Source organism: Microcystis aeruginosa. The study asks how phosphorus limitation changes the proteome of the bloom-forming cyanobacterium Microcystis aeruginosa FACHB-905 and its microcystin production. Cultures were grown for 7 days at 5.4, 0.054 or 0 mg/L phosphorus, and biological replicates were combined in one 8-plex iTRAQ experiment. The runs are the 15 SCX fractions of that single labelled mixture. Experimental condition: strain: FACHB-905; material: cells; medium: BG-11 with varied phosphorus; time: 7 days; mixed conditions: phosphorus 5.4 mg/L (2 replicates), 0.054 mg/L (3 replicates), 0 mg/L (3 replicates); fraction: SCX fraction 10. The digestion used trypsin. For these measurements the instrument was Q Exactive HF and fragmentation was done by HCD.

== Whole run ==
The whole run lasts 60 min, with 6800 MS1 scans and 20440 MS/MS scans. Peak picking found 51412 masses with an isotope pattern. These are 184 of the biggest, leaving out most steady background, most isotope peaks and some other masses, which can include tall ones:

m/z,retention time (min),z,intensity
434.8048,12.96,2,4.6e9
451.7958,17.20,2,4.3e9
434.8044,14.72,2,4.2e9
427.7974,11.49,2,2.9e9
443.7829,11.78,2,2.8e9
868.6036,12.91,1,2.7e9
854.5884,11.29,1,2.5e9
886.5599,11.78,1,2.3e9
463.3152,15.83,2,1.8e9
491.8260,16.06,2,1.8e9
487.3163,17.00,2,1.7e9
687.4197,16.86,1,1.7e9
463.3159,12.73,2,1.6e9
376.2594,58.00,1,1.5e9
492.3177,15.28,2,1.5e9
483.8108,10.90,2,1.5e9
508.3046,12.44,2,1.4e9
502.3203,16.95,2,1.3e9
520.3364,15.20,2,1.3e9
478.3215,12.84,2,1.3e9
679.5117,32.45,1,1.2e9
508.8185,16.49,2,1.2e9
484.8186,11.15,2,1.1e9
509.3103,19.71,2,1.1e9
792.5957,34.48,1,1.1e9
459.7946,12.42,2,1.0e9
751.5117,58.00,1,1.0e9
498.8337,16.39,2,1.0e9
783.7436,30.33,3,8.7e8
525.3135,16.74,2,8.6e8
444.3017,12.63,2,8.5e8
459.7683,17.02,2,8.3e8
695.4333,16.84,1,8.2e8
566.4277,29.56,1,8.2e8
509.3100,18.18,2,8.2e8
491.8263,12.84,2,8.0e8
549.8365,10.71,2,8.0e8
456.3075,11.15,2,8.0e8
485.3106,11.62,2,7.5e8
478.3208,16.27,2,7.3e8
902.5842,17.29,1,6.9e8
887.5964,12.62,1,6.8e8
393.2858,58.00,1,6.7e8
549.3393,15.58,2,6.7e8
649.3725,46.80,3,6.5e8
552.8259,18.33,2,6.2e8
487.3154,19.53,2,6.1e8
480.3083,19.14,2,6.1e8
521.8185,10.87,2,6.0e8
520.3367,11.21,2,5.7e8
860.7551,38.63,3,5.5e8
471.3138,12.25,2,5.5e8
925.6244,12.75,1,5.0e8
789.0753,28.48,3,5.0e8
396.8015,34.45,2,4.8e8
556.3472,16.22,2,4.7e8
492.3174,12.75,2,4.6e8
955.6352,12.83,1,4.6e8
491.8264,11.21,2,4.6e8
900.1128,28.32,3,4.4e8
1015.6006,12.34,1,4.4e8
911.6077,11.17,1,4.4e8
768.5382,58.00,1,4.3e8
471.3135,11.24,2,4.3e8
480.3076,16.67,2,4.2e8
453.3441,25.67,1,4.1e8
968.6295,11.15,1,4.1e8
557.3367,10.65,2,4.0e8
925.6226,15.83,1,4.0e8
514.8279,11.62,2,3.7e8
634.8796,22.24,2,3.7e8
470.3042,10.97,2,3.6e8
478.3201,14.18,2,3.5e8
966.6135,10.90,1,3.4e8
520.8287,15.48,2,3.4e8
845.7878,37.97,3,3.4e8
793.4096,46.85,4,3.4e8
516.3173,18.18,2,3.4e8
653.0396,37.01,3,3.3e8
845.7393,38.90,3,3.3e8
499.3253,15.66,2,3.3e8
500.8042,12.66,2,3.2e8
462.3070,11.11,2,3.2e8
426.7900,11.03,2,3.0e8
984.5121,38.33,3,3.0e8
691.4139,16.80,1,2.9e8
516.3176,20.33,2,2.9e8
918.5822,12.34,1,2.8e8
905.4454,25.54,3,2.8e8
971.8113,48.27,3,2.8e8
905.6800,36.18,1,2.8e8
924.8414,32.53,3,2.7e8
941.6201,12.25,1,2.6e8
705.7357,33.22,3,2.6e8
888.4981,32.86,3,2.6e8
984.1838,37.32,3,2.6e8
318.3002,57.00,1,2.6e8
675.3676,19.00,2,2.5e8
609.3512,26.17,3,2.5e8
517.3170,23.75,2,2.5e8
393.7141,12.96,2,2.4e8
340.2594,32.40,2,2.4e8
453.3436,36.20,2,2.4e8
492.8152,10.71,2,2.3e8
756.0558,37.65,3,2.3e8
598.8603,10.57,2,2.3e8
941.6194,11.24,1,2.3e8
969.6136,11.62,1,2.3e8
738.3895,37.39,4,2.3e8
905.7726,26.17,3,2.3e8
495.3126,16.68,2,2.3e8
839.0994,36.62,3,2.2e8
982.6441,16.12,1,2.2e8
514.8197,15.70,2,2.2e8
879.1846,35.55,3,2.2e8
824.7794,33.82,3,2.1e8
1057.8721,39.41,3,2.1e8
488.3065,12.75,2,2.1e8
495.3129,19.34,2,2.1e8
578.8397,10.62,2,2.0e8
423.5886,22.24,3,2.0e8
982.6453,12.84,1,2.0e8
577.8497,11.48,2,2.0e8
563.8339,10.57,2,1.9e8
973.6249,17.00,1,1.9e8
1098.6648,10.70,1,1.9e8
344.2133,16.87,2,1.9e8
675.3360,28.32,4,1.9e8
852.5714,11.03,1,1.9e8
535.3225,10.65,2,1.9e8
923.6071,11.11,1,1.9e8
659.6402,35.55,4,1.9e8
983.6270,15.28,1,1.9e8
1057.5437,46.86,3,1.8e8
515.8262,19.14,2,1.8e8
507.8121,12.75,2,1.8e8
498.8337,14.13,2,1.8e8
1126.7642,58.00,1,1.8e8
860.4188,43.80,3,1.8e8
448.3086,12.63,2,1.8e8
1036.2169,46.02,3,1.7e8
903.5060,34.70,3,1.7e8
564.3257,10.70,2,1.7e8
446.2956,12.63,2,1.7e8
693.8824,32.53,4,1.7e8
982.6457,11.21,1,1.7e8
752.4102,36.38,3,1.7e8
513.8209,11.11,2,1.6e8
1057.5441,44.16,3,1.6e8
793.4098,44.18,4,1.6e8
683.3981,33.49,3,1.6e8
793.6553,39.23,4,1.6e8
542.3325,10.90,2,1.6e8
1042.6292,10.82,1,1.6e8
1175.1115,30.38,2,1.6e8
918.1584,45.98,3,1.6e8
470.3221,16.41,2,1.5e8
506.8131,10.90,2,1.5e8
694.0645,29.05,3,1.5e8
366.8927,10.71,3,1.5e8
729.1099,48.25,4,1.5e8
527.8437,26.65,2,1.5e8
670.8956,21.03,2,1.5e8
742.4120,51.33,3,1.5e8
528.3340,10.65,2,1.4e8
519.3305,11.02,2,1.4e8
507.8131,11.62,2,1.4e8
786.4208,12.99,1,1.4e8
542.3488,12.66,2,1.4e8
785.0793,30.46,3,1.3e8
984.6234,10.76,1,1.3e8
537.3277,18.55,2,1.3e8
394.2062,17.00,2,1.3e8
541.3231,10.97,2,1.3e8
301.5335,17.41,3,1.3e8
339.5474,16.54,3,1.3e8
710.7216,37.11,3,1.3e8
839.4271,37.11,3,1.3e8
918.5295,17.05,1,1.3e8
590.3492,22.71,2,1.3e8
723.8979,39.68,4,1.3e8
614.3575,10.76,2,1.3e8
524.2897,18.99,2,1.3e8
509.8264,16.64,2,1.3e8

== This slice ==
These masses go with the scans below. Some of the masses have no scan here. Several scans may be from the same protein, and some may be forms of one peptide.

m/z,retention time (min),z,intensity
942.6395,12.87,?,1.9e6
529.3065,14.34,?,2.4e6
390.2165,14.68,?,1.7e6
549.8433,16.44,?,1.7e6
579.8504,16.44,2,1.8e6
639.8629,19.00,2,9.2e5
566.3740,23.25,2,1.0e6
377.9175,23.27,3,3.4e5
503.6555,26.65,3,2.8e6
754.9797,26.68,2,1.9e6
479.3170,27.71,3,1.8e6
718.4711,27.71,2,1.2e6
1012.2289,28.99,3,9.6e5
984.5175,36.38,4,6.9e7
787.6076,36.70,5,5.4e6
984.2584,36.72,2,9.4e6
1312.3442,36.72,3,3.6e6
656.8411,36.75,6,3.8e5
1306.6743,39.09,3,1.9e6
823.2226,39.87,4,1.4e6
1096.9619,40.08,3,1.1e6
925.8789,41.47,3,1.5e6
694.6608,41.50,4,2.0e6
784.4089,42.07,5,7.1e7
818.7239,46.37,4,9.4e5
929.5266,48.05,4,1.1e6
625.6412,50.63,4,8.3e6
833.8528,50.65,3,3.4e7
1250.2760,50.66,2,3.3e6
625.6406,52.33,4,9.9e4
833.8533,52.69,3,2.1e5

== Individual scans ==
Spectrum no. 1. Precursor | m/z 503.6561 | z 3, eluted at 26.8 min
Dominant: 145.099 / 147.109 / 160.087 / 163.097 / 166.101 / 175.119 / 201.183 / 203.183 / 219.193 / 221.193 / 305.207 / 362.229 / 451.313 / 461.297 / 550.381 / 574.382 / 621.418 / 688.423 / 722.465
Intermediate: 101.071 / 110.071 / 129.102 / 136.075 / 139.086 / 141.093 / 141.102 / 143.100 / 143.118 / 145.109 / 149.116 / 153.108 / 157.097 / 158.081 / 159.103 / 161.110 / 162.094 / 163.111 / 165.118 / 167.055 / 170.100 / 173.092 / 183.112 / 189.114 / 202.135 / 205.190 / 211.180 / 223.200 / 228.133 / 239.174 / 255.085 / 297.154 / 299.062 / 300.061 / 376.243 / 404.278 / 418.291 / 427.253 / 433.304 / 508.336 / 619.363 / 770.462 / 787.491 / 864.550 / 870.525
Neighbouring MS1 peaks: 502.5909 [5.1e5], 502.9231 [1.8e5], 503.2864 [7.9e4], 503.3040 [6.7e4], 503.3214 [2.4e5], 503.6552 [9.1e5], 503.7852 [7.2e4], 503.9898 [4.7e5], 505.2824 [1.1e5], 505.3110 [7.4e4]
Ions assigned: {"451.313": "y1 +K(itraq8)", "550.381": "y2 +V", "621.418": "y3 +A", "722.465": "y4 +T", "362.229": "b1 +(itraq8)-G", "461.297": "b2 +V", "574.382": "b3 +L", "688.423": "b4 +N", "787.491": "b5 +V", "770.462": "b5-NH3", "870.525": "b6-H2O", "433.304": "a2", "305.207": "intact tag"}
ID: (itraq8)-GVLNVTAVK(itraq8)
Estimated confidence: confident

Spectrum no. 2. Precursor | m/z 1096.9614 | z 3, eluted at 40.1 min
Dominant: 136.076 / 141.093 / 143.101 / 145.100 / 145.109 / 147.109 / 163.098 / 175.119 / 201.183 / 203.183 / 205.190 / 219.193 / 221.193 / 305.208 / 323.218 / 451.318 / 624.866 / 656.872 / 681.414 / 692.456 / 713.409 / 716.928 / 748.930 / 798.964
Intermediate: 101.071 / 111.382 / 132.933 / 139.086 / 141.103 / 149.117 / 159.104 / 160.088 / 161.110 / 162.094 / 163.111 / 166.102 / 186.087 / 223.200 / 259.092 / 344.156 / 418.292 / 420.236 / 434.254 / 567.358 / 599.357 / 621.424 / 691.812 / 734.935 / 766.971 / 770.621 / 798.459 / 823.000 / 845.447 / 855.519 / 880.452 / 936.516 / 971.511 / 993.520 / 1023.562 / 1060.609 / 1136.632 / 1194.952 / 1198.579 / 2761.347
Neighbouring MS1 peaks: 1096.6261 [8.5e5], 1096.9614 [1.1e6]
Ions assigned: {"451.318": "y1 +K(itraq8)", "621.424": "y3 +GL", "692.456": "y4 +A", "936.516": "y6 +ED", "1023.562": "y7 +S", "1136.632": "y8 +I", "599.357": "b5^2", "656.872": "b6^2 +D", "713.409": "b7^2 +I", "748.930": "b8^2 +A", "798.459": "b9^2 +V", "344.156": "internal TGGQ", "101.071": "imm Q", "798.964": "b9^2+i"}
ID: (itraq8)-K(itraq8)AM(ox)LEDIAVLTGGQVISEDAGLK(itraq8) via the M+2 peak
Estimated confidence: confident

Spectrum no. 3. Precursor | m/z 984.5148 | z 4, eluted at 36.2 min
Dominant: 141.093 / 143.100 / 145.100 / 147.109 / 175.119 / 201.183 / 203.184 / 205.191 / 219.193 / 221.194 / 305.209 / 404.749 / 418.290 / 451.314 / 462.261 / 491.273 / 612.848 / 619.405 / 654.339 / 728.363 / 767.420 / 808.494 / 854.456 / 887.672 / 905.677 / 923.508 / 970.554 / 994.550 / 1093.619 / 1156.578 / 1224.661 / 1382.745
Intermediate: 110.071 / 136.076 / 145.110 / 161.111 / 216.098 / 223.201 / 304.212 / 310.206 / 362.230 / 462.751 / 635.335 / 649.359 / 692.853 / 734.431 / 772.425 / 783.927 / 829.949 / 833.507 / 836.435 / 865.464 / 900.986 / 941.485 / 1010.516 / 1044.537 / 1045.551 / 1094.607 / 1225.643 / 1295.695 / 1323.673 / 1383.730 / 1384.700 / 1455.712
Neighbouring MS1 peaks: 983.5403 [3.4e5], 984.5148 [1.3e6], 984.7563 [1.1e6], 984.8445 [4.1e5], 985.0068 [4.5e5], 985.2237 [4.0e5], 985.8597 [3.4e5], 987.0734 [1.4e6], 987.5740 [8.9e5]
Ions assigned: {"451.314": "y1 +K(itraq8)", "619.405": "y3 +PA", "310.206": "y3^2", "734.431": "y4 +D", "833.507": "y5 +V", "829.949": "b9^2", "865.464": "b10^2 +A", "900.986": "b11^2 +A", "1044.537": "b14^2 +TGE", "136.076": "imm Y", "305.209": "intact tag"}
ID: (itraq8)-EK(itraq8)PFNVGYN(deam)AATGEFSDM(ox)FEAGIVDPAK(itraq8) via the M+1 peak
Estimated confidence: tentative
Alternatives: (itraq8)-EK(itraq8)PFN(deam)VGYNAATGEFSDM(ox)FEAGIVDPAK(itraq8) via the M+1 peak - doubtful

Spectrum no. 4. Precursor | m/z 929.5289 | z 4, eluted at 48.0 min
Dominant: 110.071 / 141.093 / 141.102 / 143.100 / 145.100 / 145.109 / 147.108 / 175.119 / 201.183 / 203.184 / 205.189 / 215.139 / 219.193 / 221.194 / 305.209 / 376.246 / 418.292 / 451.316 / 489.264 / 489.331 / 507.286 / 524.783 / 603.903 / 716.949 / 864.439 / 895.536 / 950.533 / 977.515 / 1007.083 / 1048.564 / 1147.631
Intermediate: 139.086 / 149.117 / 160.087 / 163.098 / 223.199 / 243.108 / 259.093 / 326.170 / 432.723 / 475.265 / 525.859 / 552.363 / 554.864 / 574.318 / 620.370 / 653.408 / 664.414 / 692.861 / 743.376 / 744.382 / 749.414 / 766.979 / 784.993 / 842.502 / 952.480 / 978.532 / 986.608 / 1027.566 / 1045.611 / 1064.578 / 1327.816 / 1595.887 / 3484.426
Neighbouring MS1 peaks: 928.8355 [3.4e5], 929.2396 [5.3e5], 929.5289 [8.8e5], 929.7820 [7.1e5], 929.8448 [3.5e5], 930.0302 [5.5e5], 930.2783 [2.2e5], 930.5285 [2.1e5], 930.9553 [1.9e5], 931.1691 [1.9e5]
Ions assigned: {"451.316": "y1 +K(itraq8)", "552.363": "y2 +T", "653.408": "y3 +T", "895.536": "y5 +LE", "1327.816": "y6 +K(itraq8)", "664.414": "y6^2", "784.993": "y9^2 +AGL", "842.502": "y10^2 +D", "950.533": "y12^2 +SE", "1007.083": "y13^2 +I", "376.246": "b1 +(itraq8)-A", "507.286": "b2 +M", "620.370": "b3 +L", "749.414": "b4 +E", "864.439": "b5 +D", "977.515": "b6 +I", "1048.564": "b7 +A", "1147.631": "b8 +V", "1595.887": "y25-H2O^2", "243.108": "internal GGQ", "305.209": "intact tag"}
ID: (itraq8)-AMLEDIAVLTGGQVISEDAGLK(itraq8)LETTK(itraq8)
Estimated confidence: confident

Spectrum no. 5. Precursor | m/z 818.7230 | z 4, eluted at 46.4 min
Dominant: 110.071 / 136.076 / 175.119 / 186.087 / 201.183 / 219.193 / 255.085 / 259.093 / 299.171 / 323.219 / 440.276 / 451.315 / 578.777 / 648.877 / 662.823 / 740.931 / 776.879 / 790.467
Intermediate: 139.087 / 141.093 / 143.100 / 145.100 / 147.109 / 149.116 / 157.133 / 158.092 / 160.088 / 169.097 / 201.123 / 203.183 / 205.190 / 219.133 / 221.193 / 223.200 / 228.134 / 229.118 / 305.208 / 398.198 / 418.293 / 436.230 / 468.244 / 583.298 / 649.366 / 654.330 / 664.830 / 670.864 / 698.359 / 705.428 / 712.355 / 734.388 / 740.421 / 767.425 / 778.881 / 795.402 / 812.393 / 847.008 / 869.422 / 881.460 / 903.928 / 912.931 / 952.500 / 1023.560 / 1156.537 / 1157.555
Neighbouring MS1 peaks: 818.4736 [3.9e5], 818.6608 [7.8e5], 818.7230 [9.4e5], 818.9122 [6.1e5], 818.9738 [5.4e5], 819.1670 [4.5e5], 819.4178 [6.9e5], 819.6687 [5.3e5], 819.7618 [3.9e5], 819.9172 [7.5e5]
Ions assigned: {"451.315": "y1 +K(itraq8)", "1023.560": "y7", "648.877": "b6^2", "740.931": "b8^2 +IA", "790.467": "b9^2 +V", "847.008": "b10^2 +L"}
ID: (itraq8)-K(itraq8)AMLEDIAVLTGGQVISEDAGLK(itraq8) via the M+1 peak
Estimated confidence: leaning

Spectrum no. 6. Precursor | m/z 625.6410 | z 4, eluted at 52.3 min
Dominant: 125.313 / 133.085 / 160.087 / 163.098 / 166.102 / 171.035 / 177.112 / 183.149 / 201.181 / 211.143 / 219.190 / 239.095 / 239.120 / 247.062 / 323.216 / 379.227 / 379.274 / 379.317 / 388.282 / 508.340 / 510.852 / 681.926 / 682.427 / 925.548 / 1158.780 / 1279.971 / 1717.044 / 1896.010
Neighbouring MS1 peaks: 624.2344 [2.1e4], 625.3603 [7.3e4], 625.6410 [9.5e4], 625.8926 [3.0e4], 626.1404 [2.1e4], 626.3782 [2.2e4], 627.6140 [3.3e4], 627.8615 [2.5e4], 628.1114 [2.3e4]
Ions assigned: {"925.548": "y8", "510.852": "b4^2", "681.926": "b7^2 +VQD"}
ID: (itraq8)-K(itraq8)IGLVQDLVPILEQVAR
Estimated confidence: tentative

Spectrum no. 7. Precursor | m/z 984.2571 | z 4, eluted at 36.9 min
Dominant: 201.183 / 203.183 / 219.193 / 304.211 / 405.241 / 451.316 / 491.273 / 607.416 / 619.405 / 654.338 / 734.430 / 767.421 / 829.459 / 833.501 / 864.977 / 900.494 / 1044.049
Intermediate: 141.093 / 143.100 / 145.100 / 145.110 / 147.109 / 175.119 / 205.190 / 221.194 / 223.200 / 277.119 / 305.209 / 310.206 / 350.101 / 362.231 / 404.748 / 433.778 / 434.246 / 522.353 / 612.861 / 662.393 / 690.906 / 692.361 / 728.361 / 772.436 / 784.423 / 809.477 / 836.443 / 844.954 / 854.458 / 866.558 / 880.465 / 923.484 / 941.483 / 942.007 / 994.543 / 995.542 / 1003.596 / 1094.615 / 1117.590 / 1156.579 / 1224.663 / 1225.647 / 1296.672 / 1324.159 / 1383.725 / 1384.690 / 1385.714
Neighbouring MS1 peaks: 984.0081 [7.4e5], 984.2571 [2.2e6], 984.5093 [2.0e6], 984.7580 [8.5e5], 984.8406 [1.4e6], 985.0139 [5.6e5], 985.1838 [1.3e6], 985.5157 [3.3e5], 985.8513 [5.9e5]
Ions assigned: {"451.316": "y1 +K(itraq8)", "522.353": "y2 +A", "619.405": "y3 +P", "310.206": "y3^2", "734.430": "y4 +D", "833.501": "y5 +V", "1003.596": "y7 +GI", "866.558": "b2 +(itraq8)-EK(itraq8)", "433.778": "b2^2", "612.861": "b5^2 +PFN", "662.393": "b6^2 +V", "690.906": "b7^2 +G", "772.436": "b8^2 +Y", "829.459": "b9^2 +N", "864.977": "b10^2 +A", "900.494": "b11^2 +A", "1044.049": "b14^2 +TGE", "1117.590": "b15^2 +F", "942.007": "b12-H2O^2", "350.101": "internal SDM(ox)", "305.209": "intact tag"}
ID: (itraq8)-EK(itraq8)PFNVGYNAATGEFSDM(ox)FEAGIVDPAK(itraq8) via the M+1 peak
Estimated confidence: confident

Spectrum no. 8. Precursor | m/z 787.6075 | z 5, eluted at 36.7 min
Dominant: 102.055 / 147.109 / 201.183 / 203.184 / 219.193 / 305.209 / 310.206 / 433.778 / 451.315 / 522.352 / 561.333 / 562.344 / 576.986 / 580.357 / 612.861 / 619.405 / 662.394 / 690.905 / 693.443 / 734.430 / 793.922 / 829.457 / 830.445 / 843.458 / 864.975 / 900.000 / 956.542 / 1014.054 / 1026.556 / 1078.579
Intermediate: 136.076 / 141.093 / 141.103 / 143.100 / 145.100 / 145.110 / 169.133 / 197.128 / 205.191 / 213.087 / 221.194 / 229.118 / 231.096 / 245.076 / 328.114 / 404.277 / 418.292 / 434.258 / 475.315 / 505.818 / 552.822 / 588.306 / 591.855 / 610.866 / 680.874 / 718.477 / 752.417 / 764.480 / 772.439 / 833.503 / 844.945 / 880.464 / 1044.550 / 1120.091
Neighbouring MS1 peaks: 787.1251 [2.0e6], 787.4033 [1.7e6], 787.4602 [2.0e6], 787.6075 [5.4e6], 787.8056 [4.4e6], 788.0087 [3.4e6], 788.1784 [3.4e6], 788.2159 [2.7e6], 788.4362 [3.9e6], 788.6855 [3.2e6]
Ions assigned: {"451.315": "y1 +K(itraq8)", "522.352": "y2 +A", "619.405": "y3 +P", "310.206": "y3^2", "734.430": "y4 +D", "833.503": "y5 +V", "433.778": "b2^2 +(itraq8)-EK(itraq8)", "612.861": "b5^2 +PFN", "662.394": "b6^2 +V", "690.905": "b7^2 +G", "772.439": "b8^2 +Y", "829.457": "b9^2 +N", "864.975": "b10^2 +A", "102.055": "imm E", "136.076": "imm Y", "305.209": "intact tag"}
ID: (itraq8)-EK(itraq8)PFNVGYNAATGEFSDM(ox)FEAGIVDPAK(itraq8) via the M+1 peak
Estimated confidence: fairly confident

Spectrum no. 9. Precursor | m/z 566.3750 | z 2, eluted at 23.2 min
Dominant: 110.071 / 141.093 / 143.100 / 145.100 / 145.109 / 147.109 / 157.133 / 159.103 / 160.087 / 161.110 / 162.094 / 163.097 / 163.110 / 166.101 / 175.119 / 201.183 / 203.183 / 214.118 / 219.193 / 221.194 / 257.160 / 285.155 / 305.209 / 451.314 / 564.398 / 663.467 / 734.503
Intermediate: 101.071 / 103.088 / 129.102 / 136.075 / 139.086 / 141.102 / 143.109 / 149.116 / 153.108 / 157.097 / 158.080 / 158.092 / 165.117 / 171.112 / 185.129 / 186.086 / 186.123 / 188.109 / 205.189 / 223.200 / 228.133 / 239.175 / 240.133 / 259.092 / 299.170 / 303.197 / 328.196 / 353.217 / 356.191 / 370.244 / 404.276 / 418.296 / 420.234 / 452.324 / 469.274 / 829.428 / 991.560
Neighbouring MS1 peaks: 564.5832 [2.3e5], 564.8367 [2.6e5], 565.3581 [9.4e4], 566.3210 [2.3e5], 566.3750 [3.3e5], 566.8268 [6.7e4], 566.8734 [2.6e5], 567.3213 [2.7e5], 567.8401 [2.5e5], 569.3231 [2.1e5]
Ions assigned: {"451.314": "y1 +K(itraq8)", "564.398": "y2 +I", "663.467": "y3 +V", "734.503": "y4 +A", "185.129": "b2 +LA", "299.170": "b4 +GG", "469.274": "b6 +VA", "157.133": "a2", "305.209": "intact tag"}
ID: LAGGVAVIK(itraq8)
Estimated confidence: confident

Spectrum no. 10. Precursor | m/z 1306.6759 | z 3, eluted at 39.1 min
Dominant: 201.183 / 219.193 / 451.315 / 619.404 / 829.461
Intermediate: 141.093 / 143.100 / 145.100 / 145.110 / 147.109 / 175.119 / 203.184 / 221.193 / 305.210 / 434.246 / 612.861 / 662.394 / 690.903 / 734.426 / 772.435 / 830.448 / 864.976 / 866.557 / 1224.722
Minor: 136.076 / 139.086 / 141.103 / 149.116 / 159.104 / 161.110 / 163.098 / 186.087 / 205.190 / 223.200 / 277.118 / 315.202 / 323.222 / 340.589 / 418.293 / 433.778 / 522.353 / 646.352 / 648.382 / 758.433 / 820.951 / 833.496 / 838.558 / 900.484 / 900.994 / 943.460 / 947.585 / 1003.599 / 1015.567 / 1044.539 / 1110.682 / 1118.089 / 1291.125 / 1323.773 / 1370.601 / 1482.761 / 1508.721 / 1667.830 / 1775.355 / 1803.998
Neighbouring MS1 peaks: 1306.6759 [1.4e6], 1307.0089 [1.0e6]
Ions assigned: {"451.315": "y1 +K(itraq8)", "522.353": "y2 +A", "619.404": "y3 +P", "734.426": "y4 +D", "833.496": "y5 +V", "1003.599": "y7 +GI", "434.246": "b1 +(itraq8)-E", "866.557": "b2 +K(itraq8)", "433.778": "b2^2", "1110.682": "b4 +PF", "1224.722": "b5 +N", "612.861": "b5^2", "1323.773": "b6 +V", "662.394": "b6^2", "690.903": "b7^2 +G", "772.435": "b8^2 +Y", "829.461": "b9^2 +N", "864.976": "b10^2 +A", "900.484": "b11^2 +A", "820.951": "b9-NH3^2", "838.558": "a2", "186.087": "internal NA", "277.118": "internal EF", "136.076": "imm Y", "305.210": "intact tag"}
ID: (itraq8)-EK(itraq8)PFNVGYNAATGEFSDMFEAGIVDPAK(itraq8) via the M+1 peak
Estimated confidence: fairly confident

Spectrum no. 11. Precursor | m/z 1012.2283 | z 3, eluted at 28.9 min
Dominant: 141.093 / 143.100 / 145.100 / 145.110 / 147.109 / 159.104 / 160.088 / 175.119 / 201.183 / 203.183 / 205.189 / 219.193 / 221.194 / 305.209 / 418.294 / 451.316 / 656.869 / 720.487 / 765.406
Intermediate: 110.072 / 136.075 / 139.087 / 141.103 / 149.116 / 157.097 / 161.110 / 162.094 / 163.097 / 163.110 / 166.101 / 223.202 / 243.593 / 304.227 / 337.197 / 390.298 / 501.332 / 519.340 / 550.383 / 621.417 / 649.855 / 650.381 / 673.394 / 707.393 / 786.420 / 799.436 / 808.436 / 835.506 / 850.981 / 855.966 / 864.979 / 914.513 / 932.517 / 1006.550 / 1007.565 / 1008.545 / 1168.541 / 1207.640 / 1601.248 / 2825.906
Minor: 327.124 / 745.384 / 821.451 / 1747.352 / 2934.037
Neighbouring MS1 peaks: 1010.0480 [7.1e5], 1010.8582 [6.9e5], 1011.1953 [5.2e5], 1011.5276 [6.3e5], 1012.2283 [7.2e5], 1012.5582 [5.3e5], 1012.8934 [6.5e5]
Ions assigned: {"451.316": "y1 +K(itraq8)", "550.383": "y2 +V", "621.417": "y3 +A", "720.487": "y4 +V", "835.506": "y5 +D", "1007.565": "y7 +GN(deam)", "1207.640": "y9 +AE", "418.294": "b1 +(itraq8)-I", "519.340": "b2 +T", "650.381": "b3 +M", "765.406": "b4 +N(deam)", "656.869": "b6^2 +K(itraq8)D", "707.393": "b7^2 +T", "808.436": "b9^2 +TT", "864.979": "b10^2 +I", "914.513": "b11^2 +V", "501.332": "b2-H2O", "799.436": "b9-H2O^2", "390.298": "a1", "1006.550": "precursor-NH3^3", "305.209": "intact tag"}
ID: (itraq8)-ITMN(deam)K(itraq8)DTTTIVAEGN(deam)DVAVK(itraq8)
Estimated confidence: confident

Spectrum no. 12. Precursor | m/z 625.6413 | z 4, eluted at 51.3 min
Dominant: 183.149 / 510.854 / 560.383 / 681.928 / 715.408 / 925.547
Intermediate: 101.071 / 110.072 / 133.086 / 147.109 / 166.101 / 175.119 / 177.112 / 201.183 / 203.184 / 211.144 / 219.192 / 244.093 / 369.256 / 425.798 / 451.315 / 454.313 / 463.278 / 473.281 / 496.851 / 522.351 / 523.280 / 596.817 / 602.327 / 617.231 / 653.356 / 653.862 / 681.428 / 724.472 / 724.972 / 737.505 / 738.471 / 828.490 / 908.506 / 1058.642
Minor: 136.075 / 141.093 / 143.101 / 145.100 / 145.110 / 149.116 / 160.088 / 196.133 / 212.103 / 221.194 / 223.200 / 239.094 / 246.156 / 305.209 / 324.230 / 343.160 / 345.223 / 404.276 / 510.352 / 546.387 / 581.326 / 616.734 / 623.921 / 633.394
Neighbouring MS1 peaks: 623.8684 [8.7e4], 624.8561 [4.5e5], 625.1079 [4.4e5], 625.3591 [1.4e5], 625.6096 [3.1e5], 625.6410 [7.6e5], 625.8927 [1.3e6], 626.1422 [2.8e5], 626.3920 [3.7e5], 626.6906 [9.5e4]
Ions assigned: {"175.119": "y1 +R", "246.156": "y2 +A", "345.223": "y3 +V", "473.281": "y4 +Q", "602.327": "y5 +E", "715.408": "y6 +L", "828.490": "y7 +I", "925.547": "y8 +P", "463.278": "y8^2", "737.505": "b1 +(itraq8)-K(itraq8)", "369.256": "b1^2", "425.798": "b2^2 +I", "454.313": "b3^2 +G", "510.854": "b4^2 +L", "560.383": "b5^2 +V", "681.928": "b7^2 +QD", "738.471": "b8^2 +L", "908.506": "y8-NH3", "183.149": "internal PI-CO", "211.144": "internal PI", "244.093": "internal QD", "324.230": "internal PIL", "343.160": "internal VQD", "581.326": "internal PILEQ", "101.071": "imm Q", "305.209": "intact tag"}
ID: (itraq8)-K(itraq8)IGLVQDLVPILEQVAR
Estimated confidence: confident

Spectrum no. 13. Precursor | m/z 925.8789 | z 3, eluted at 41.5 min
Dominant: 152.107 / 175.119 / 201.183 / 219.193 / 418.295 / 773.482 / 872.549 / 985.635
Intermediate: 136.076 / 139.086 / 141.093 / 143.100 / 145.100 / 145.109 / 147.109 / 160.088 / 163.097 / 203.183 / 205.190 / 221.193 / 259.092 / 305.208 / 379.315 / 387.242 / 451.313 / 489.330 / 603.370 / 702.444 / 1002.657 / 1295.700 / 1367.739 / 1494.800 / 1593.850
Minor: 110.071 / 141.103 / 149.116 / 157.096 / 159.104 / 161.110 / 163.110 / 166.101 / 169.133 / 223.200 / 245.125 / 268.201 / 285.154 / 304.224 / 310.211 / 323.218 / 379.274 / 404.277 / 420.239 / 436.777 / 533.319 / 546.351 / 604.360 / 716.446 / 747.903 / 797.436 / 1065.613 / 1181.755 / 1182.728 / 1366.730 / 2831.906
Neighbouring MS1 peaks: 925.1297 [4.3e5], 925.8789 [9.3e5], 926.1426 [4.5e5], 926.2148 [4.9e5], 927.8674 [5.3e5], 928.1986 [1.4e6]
Ions assigned: {"451.313": "y1 +K(itraq8)", "418.295": "b1 +(itraq8)-L", "489.330": "b2 +A", "546.351": "b3 +G", "603.370": "b4 +G", "702.444": "b5 +V", "773.482": "b6 +A", "872.549": "b7 +V", "985.635": "b8 +I", "285.154": "internal AGGV"}
ID: (itraq8)-LAGGVAVIK(itraq8)VGAATETEM(ox)K(itraq8) via the M+2 peak
Estimated confidence: confident

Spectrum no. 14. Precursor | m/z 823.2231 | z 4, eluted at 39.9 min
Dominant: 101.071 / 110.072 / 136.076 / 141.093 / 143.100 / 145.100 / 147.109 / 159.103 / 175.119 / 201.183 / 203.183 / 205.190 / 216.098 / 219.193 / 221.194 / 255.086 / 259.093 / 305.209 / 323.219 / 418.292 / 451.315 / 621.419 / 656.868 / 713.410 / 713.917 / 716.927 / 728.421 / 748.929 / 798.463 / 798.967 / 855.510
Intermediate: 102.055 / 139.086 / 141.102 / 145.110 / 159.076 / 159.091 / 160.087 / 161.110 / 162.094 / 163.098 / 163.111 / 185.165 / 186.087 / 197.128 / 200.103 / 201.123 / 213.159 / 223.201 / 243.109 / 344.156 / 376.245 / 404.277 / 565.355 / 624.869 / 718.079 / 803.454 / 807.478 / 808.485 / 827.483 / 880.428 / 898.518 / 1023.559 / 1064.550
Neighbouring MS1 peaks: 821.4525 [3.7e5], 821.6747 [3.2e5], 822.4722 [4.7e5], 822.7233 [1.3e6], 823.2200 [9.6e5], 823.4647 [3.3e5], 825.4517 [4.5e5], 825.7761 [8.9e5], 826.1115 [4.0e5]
Ions assigned: {"451.315": "y1 +K(itraq8)", "621.419": "y3 +GL", "807.478": "y5 +DA", "1023.559": "y7 +SE", "656.868": "b6^2", "713.410": "b7^2 +I", "748.929": "b8^2 +A", "798.463": "b9^2 +V", "216.098": "internal TGG", "243.109": "internal GGQ", "344.156": "internal TGGQ", "101.071": "imm Q", "102.055": "imm E", "305.209": "intact tag", "713.917": "b7^2+i", "798.967": "b9^2+i", "808.485": "y5+i"}
ID: (itraq8)-K(itraq8)AM(ox)LEDIAVLTGGQVISEDAGLK(itraq8) via the M+3 peak
Estimated confidence: fairly confident

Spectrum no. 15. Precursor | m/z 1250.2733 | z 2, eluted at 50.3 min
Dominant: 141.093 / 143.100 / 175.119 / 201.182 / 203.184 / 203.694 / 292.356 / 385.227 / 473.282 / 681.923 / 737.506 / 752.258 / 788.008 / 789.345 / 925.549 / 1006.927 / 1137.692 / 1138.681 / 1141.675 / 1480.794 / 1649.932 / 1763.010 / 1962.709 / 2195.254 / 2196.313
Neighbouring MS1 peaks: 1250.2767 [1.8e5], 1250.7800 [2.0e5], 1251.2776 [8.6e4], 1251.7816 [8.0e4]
Same neutral mass as scan 12, at another charge. The peaks in common include scan 12's b1, y1, y4 and y8.
Ions assigned: {"175.119": "y1 +R", "473.282": "y4 +QVA", "925.549": "y8", "1137.692": "y10 +LV", "1649.932": "y15", "1763.010": "y16 +I", "737.506": "b1 +(itraq8)-K(itraq8)", "788.008": "b9^2"}
ID: (itraq8)-K(itraq8)IGLVQDLVPILEQVAR
Estimated confidence: fairly confident

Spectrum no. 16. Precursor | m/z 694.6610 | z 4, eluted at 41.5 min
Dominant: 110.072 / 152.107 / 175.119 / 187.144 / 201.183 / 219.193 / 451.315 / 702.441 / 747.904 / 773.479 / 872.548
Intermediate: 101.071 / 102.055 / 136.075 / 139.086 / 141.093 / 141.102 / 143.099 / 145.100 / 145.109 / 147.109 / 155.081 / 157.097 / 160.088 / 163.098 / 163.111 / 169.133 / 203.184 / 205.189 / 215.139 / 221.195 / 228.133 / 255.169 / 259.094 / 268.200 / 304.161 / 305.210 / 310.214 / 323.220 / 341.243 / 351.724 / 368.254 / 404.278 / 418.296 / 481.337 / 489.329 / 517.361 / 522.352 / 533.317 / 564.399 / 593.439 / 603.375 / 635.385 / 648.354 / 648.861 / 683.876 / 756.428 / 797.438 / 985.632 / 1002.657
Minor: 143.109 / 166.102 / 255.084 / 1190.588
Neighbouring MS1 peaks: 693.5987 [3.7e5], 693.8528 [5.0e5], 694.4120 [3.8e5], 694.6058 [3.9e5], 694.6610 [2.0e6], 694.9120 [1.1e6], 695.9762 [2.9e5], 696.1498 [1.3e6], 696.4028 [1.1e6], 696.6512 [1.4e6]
Ions assigned: {"451.315": "y1 +K(itraq8)", "418.296": "b1 +(itraq8)-L", "489.329": "b2 +A", "603.375": "b4 +GG", "702.441": "b5 +V", "773.479": "b6 +A", "872.548": "b7 +V", "985.632": "b8 +I", "102.055": "imm E", "305.210": "intact tag"}
ID: (itraq8)-LAGGVAVIK(itraq8)VGAATETEM(ox)K(itraq8) via the M+2 peak
Estimated confidence: fairly confident

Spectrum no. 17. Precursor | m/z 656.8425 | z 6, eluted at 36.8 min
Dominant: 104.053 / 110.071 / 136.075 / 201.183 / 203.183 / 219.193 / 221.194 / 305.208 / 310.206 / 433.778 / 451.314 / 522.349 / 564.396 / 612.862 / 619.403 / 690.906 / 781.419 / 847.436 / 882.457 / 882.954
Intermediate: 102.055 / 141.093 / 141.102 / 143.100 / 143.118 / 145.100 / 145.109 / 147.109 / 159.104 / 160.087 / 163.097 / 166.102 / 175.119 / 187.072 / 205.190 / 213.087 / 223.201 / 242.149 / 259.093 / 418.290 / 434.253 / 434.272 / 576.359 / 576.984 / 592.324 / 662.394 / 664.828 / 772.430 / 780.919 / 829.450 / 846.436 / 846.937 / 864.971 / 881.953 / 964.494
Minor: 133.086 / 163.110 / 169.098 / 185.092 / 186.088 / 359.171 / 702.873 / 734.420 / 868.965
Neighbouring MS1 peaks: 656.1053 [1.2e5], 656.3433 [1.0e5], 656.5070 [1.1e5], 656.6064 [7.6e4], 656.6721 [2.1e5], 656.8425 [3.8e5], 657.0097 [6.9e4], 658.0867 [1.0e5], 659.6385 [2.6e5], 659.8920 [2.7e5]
Ions assigned: {"451.314": "y1 +K(itraq8)", "522.349": "y2 +A", "619.403": "y3 +P", "310.206": "y3^2", "734.420": "y4 +D", "434.253": "b1 +(itraq8)-E", "433.778": "b2^2 +K(itraq8)", "612.862": "b5^2 +PFN", "662.394": "b6^2 +V", "690.906": "b7^2 +G", "772.430": "b8^2 +Y", "829.450": "b9^2 +N", "864.971": "b10^2 +A", "242.149": "internal AGI", "359.171": "internal PFN", "102.055": "imm E", "104.053": "imm M", "136.075": "imm Y", "305.208": "intact tag"}
ID: (itraq8)-EK(itraq8)PFNVGYNAATGEFSDM(ox)FEAGIVDPAK(itraq8) via the M+3 peak
Estimated confidence: fairly confident

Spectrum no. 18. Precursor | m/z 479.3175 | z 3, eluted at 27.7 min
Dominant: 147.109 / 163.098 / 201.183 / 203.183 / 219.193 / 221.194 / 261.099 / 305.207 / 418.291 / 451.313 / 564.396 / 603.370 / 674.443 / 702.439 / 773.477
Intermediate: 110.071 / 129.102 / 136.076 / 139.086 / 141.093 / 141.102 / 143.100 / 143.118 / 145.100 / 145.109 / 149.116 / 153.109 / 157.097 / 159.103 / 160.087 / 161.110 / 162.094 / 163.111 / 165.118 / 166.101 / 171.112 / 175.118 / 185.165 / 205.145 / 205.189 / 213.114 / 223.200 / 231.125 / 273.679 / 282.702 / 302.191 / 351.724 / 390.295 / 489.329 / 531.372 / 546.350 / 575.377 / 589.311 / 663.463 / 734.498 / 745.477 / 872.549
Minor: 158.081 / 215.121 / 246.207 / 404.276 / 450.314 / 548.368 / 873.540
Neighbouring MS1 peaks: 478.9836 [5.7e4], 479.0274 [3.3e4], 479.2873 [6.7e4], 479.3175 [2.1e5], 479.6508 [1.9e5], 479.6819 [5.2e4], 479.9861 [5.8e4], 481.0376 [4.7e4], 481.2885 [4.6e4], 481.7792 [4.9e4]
Compared with scan 9, the neutral mass is about 304.20 Da heavier. The peaks in common include that scan's y1, y2, y3 and y4. Shifted by that mass: that scan's b2 to 489.329, b4 to 603.370, b6 to 773.477.
Ions assigned: {"451.313": "y1 +K(itraq8)", "564.396": "y2 +I", "282.702": "y2^2", "663.463": "y3 +V", "734.498": "y4 +A", "418.291": "b1 +(itraq8)-L", "489.329": "b2 +A", "546.350": "b3 +G", "603.370": "b4 +G", "702.439": "b5 +V", "773.477": "b6 +A", "872.549": "b7 +V", "390.295": "a1", "575.377": "a4", "674.443": "a5", "745.477": "a6", "129.102": "internal GV-CO", "143.118": "internal VA-CO", "157.097": "internal GV", "171.112": "internal VA", "305.207": "intact tag"}
ID: (itraq8)-LAGGVAVIK(itraq8)
Estimated confidence: confident

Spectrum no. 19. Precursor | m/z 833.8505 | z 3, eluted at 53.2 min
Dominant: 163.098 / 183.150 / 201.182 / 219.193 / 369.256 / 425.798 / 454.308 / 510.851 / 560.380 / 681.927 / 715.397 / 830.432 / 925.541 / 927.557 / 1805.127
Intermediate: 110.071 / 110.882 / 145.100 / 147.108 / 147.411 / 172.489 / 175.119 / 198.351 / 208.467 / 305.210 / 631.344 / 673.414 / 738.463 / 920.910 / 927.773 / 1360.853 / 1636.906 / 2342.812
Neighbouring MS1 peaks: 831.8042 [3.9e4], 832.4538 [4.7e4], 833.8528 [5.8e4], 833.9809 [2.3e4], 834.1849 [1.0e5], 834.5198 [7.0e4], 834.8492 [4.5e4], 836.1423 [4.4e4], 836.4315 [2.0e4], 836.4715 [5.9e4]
The same neutral mass as scan 12, at another charge, but 2 min later. Shared peaks include scan 12's b3^2, b4^2, b5^2, b7^2, b8^2, y1, y6 and y8.
Ions assigned: {"175.119": "y1 +R", "715.397": "y6", "925.541": "y8 +PI", "369.256": "b1^2 +(itraq8)-K(itraq8)", "425.798": "b2^2 +I", "454.308": "b3^2 +G", "510.851": "b4^2 +L", "560.380": "b5^2 +V", "681.927": "b7^2 +QD", "738.463": "b8^2 +L", "673.414": "b7-NH3^2", "305.210": "intact tag"}
ID: (itraq8)-K(itraq8)IGLVQDLVPILEQVAR
Estimated confidence: confident

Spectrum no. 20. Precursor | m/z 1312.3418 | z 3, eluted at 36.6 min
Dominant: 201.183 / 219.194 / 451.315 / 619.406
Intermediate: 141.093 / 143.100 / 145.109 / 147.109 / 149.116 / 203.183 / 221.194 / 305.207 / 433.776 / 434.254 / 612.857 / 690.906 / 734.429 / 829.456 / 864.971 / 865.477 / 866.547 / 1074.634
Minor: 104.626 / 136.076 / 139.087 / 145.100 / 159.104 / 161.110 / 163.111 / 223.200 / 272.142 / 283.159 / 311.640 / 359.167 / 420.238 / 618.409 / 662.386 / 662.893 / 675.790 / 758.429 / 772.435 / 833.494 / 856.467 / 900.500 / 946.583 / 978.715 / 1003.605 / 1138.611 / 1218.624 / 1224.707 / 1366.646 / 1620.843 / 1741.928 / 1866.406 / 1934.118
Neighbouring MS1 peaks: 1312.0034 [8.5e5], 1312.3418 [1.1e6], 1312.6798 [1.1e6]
Ions assigned: {"451.315": "y1 +K(itraq8)", "619.406": "y3 +PA", "734.429": "y4 +D", "833.494": "y5 +V", "946.583": "y6 +I", "1003.605": "y7 +G", "1074.634": "y8 +A", "434.254": "b1 +(itraq8)-E", "866.547": "b2 +K(itraq8)", "433.776": "b2^2", "1224.707": "b5 +PFN", "612.857": "b5^2", "662.386": "b6^2 +V", "690.906": "b7^2 +G", "772.435": "b8^2 +Y", "829.456": "b9^2 +N", "864.971": "b10^2 +A", "900.500": "b11^2 +A", "1218.624": "b17^2", "856.467": "b10-NH3^2", "359.167": "internal PFN", "136.076": "imm Y", "662.893": "b6^2+i", "865.477": "b10^2+i"}
ID: (itraq8)-EK(itraq8)PFNVGYNAATGEFSDM(ox)FEAGIVDPAK(itraq8) via the M+2 peak
Estimated confidence: confident

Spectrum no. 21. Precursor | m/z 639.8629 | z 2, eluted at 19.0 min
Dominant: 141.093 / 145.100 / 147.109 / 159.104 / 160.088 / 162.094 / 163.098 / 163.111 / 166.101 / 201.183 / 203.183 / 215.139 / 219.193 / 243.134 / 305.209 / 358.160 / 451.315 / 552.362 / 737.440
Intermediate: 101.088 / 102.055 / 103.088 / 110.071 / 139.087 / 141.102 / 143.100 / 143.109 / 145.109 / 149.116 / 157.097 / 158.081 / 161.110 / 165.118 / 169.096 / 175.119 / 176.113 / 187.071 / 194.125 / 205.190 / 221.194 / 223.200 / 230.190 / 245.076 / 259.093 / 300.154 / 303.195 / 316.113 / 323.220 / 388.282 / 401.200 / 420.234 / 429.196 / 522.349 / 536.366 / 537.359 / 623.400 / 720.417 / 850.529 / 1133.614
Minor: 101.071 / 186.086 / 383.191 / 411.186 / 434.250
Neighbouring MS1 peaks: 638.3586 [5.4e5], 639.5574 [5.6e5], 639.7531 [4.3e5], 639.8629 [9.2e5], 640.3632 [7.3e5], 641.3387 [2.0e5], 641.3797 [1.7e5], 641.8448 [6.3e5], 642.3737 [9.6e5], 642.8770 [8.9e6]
Ions assigned: {"451.315": "y1 +K(itraq8)", "552.362": "y2 +T", "623.400": "y3 +A", "737.440": "y4 +N", "850.529": "y5 +L", "243.134": "b2 +IE", "358.160": "b3 +D", "429.196": "b4 +A", "720.417": "y4-NH3", "411.186": "b4-H2O", "215.139": "a2", "401.200": "a4", "300.154": "internal DAL", "316.113": "internal EDA", "102.055": "imm E", "305.209": "intact tag"}
ID: IEDALNATK(itraq8)
Estimated confidence: tentative
Alternatives: LEDAINATK(itraq8) - tentative
These differ only by I and L, which have the same mass.

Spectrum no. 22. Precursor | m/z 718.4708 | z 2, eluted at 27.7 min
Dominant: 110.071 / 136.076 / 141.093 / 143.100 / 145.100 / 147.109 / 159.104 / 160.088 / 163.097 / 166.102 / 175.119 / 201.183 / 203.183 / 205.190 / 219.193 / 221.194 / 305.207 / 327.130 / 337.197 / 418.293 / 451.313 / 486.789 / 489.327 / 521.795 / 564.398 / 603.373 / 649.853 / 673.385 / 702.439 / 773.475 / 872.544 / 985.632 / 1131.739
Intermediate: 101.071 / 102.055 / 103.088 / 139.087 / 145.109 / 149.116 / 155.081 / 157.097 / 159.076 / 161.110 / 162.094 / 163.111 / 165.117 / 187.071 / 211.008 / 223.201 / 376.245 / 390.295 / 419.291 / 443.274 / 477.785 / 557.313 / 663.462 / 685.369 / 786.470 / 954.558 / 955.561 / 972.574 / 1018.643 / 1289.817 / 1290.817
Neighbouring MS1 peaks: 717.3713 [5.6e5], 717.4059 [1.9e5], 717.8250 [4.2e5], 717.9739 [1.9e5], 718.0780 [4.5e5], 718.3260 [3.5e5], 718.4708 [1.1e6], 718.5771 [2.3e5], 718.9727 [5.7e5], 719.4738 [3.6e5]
The same neutral mass as scan 18, in a different charge state and at about the same time. Shared peaks include that scan's b2, b4, b5, b6, b7, y1, y2 and y3.
Ions assigned: {"451.313": "y1 +K(itraq8)", "564.398": "y2 +I", "663.462": "y3 +V", "1018.643": "y8", "418.293": "b1 +(itraq8)-L", "489.327": "b2 +A", "603.373": "b4 +GG", "702.439": "b5 +V", "773.475": "b6 +A", "872.544": "b7 +V", "985.632": "b8 +I", "390.295": "a1", "305.207": "intact tag"}
ID: (itraq8)-LAGGVAVIK(itraq8)
Estimated confidence: confident

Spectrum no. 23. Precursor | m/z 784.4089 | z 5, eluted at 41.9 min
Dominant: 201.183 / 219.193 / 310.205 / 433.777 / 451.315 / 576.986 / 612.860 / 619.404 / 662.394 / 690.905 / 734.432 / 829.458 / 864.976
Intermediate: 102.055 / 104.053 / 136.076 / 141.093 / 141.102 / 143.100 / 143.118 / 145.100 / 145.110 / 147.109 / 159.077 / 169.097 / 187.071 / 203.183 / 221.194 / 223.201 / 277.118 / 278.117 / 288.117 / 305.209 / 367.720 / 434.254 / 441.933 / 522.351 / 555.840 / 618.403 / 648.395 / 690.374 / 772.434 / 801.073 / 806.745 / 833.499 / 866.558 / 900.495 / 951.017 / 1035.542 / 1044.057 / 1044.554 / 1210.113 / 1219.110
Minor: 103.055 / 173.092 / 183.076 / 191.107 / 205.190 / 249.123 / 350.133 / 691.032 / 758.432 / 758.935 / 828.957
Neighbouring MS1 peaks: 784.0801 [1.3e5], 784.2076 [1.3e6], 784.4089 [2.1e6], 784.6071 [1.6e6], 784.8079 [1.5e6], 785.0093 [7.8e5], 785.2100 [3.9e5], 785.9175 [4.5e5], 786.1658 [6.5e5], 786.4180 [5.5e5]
Ions assigned: {"451.315": "y1 +K(itraq8)", "522.351": "y2 +A", "619.404": "y3 +P", "310.205": "y3^2", "734.432": "y4 +D", "367.720": "y4^2", "833.499": "y5 +V", "434.254": "b1 +(itraq8)-E", "866.558": "b2 +K(itraq8)", "433.777": "b2^2", "555.840": "b4^2 +PF", "612.860": "b5^2 +N", "662.394": "b6^2 +V", "690.905": "b7^2 +G", "772.434": "b8^2 +Y", "829.458": "b9^2 +N", "864.976": "b10^2 +A", "900.495": "b11^2 +A", "951.017": "b12^2 +T", "1044.057": "b14^2 +GE", "1035.542": "b14-NH3^2", "141.102": "internal PA-CO", "159.077": "internal TG", "169.097": "internal PA", "173.092": "internal AT", "187.071": "internal GE", "249.123": "internal EF-CO", "277.118": "internal EF", "288.117": "internal TGE", "350.133": "internal FSD", "102.055": "imm E", "104.053": "imm M", "136.076": "imm Y", "305.209": "intact tag", "1044.554": "b14^2+i"}
ID: (itraq8)-EK(itraq8)PFNVGYNAATGEFSDMFEAGIVDPAK(itraq8) via the M+1 peak
Estimated confidence: confident

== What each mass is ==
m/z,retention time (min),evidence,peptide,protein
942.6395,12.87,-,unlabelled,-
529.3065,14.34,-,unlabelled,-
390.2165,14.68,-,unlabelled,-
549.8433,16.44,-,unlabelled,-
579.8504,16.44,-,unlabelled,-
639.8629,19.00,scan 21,IEDALNATK(itraq8) (I or L uncertain),groEL1
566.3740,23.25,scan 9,LAGGVAVIK(itraq8),groEL1
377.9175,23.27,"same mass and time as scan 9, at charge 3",LAGGVAVIK(itraq8),groEL1
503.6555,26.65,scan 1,(itraq8)-GVLNVTAVK(itraq8),groEL1
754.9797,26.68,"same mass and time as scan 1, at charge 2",(itraq8)-GVLNVTAVK(itraq8),groEL1
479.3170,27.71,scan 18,(itraq8)-LAGGVAVIK(itraq8),groEL1
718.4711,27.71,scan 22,(itraq8)-LAGGVAVIK(itraq8),groEL1
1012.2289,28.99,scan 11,(itraq8)-ITMN(deam)K(itraq8)DTTTIVAEGN(deam)DVAVK(itraq8),groEL1
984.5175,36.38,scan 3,(itraq8)-EK(itraq8)PFNVGYN(deam)AATGEFSDM(ox)FEAGIVDPAK(itraq8) via the M+1 peak (uncertain),groEL1
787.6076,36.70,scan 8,(itraq8)-EK(itraq8)PFNVGYNAATGEFSDM(ox)FEAGIVDPAK(itraq8) via the M+1 peak,groEL1
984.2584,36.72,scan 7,(itraq8)-EK(itraq8)PFNVGYNAATGEFSDM(ox)FEAGIVDPAK(itraq8) via the M+1 peak,groEL1
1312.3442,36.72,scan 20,(itraq8)-EK(itraq8)PFNVGYNAATGEFSDM(ox)FEAGIVDPAK(itraq8) via the M+2 peak,groEL1
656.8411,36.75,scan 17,(itraq8)-EK(itraq8)PFNVGYNAATGEFSDM(ox)FEAGIVDPAK(itraq8) via the M+3 peak,groEL1
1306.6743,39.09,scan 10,(itraq8)-EK(itraq8)PFNVGYNAATGEFSDMFEAGIVDPAK(itraq8) via the M+1 peak,groEL1
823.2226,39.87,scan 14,(itraq8)-K(itraq8)AM(ox)LEDIAVLTGGQVISEDAGLK(itraq8) via the M+3 peak,groEL1
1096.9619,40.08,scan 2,(itraq8)-K(itraq8)AM(ox)LEDIAVLTGGQVISEDAGLK(itraq8) via the M+2 peak,groEL1
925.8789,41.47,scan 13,(itraq8)-LAGGVAVIK(itraq8)VGAATETEM(ox)K(itraq8) via the M+2 peak,groEL1
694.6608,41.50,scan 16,(itraq8)-LAGGVAVIK(itraq8)VGAATETEM(ox)K(itraq8) via the M+2 peak,groEL1
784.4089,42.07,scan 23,(itraq8)-EK(itraq8)PFNVGYNAATGEFSDMFEAGIVDPAK(itraq8) via the M+1 peak,groEL1
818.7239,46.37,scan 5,(itraq8)-K(itraq8)AMLEDIAVLTGGQVISEDAGLK(itraq8) via the M+1 peak (uncertain),"groEL1, if the peptide is right"
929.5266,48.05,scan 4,(itraq8)-AMLEDIAVLTGGQVISEDAGLK(itraq8)LETTK(itraq8),groEL1
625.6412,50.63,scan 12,(itraq8)-K(itraq8)IGLVQDLVPILEQVAR,groEL1
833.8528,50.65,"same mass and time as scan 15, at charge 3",(itraq8)-K(itraq8)IGLVQDLVPILEQVAR,groEL1
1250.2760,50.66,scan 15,(itraq8)-K(itraq8)IGLVQDLVPILEQVAR,groEL1
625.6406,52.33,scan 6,(itraq8)-K(itraq8)IGLVQDLVPILEQVAR (uncertain),"groEL1, if the peptide is right"
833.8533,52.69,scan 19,(itraq8)-K(itraq8)IGLVQDLVPILEQVAR,groEL1

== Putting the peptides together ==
- Scans 1, 2, 3, 4, 7, 8, 9, 10, 11, 12, 13, 14, 15, 16, 17, 18, 19, 20, 21, 22 and 23: 9 peptides of Chaperonin GroEL (groEL1, B0JUI2). These scans cover residues 225-241, 268-276, 285-312, 322-341, 370-388, 394-402 and 471-498 of its 541 residues. Scans 5 and 6 may belong here too.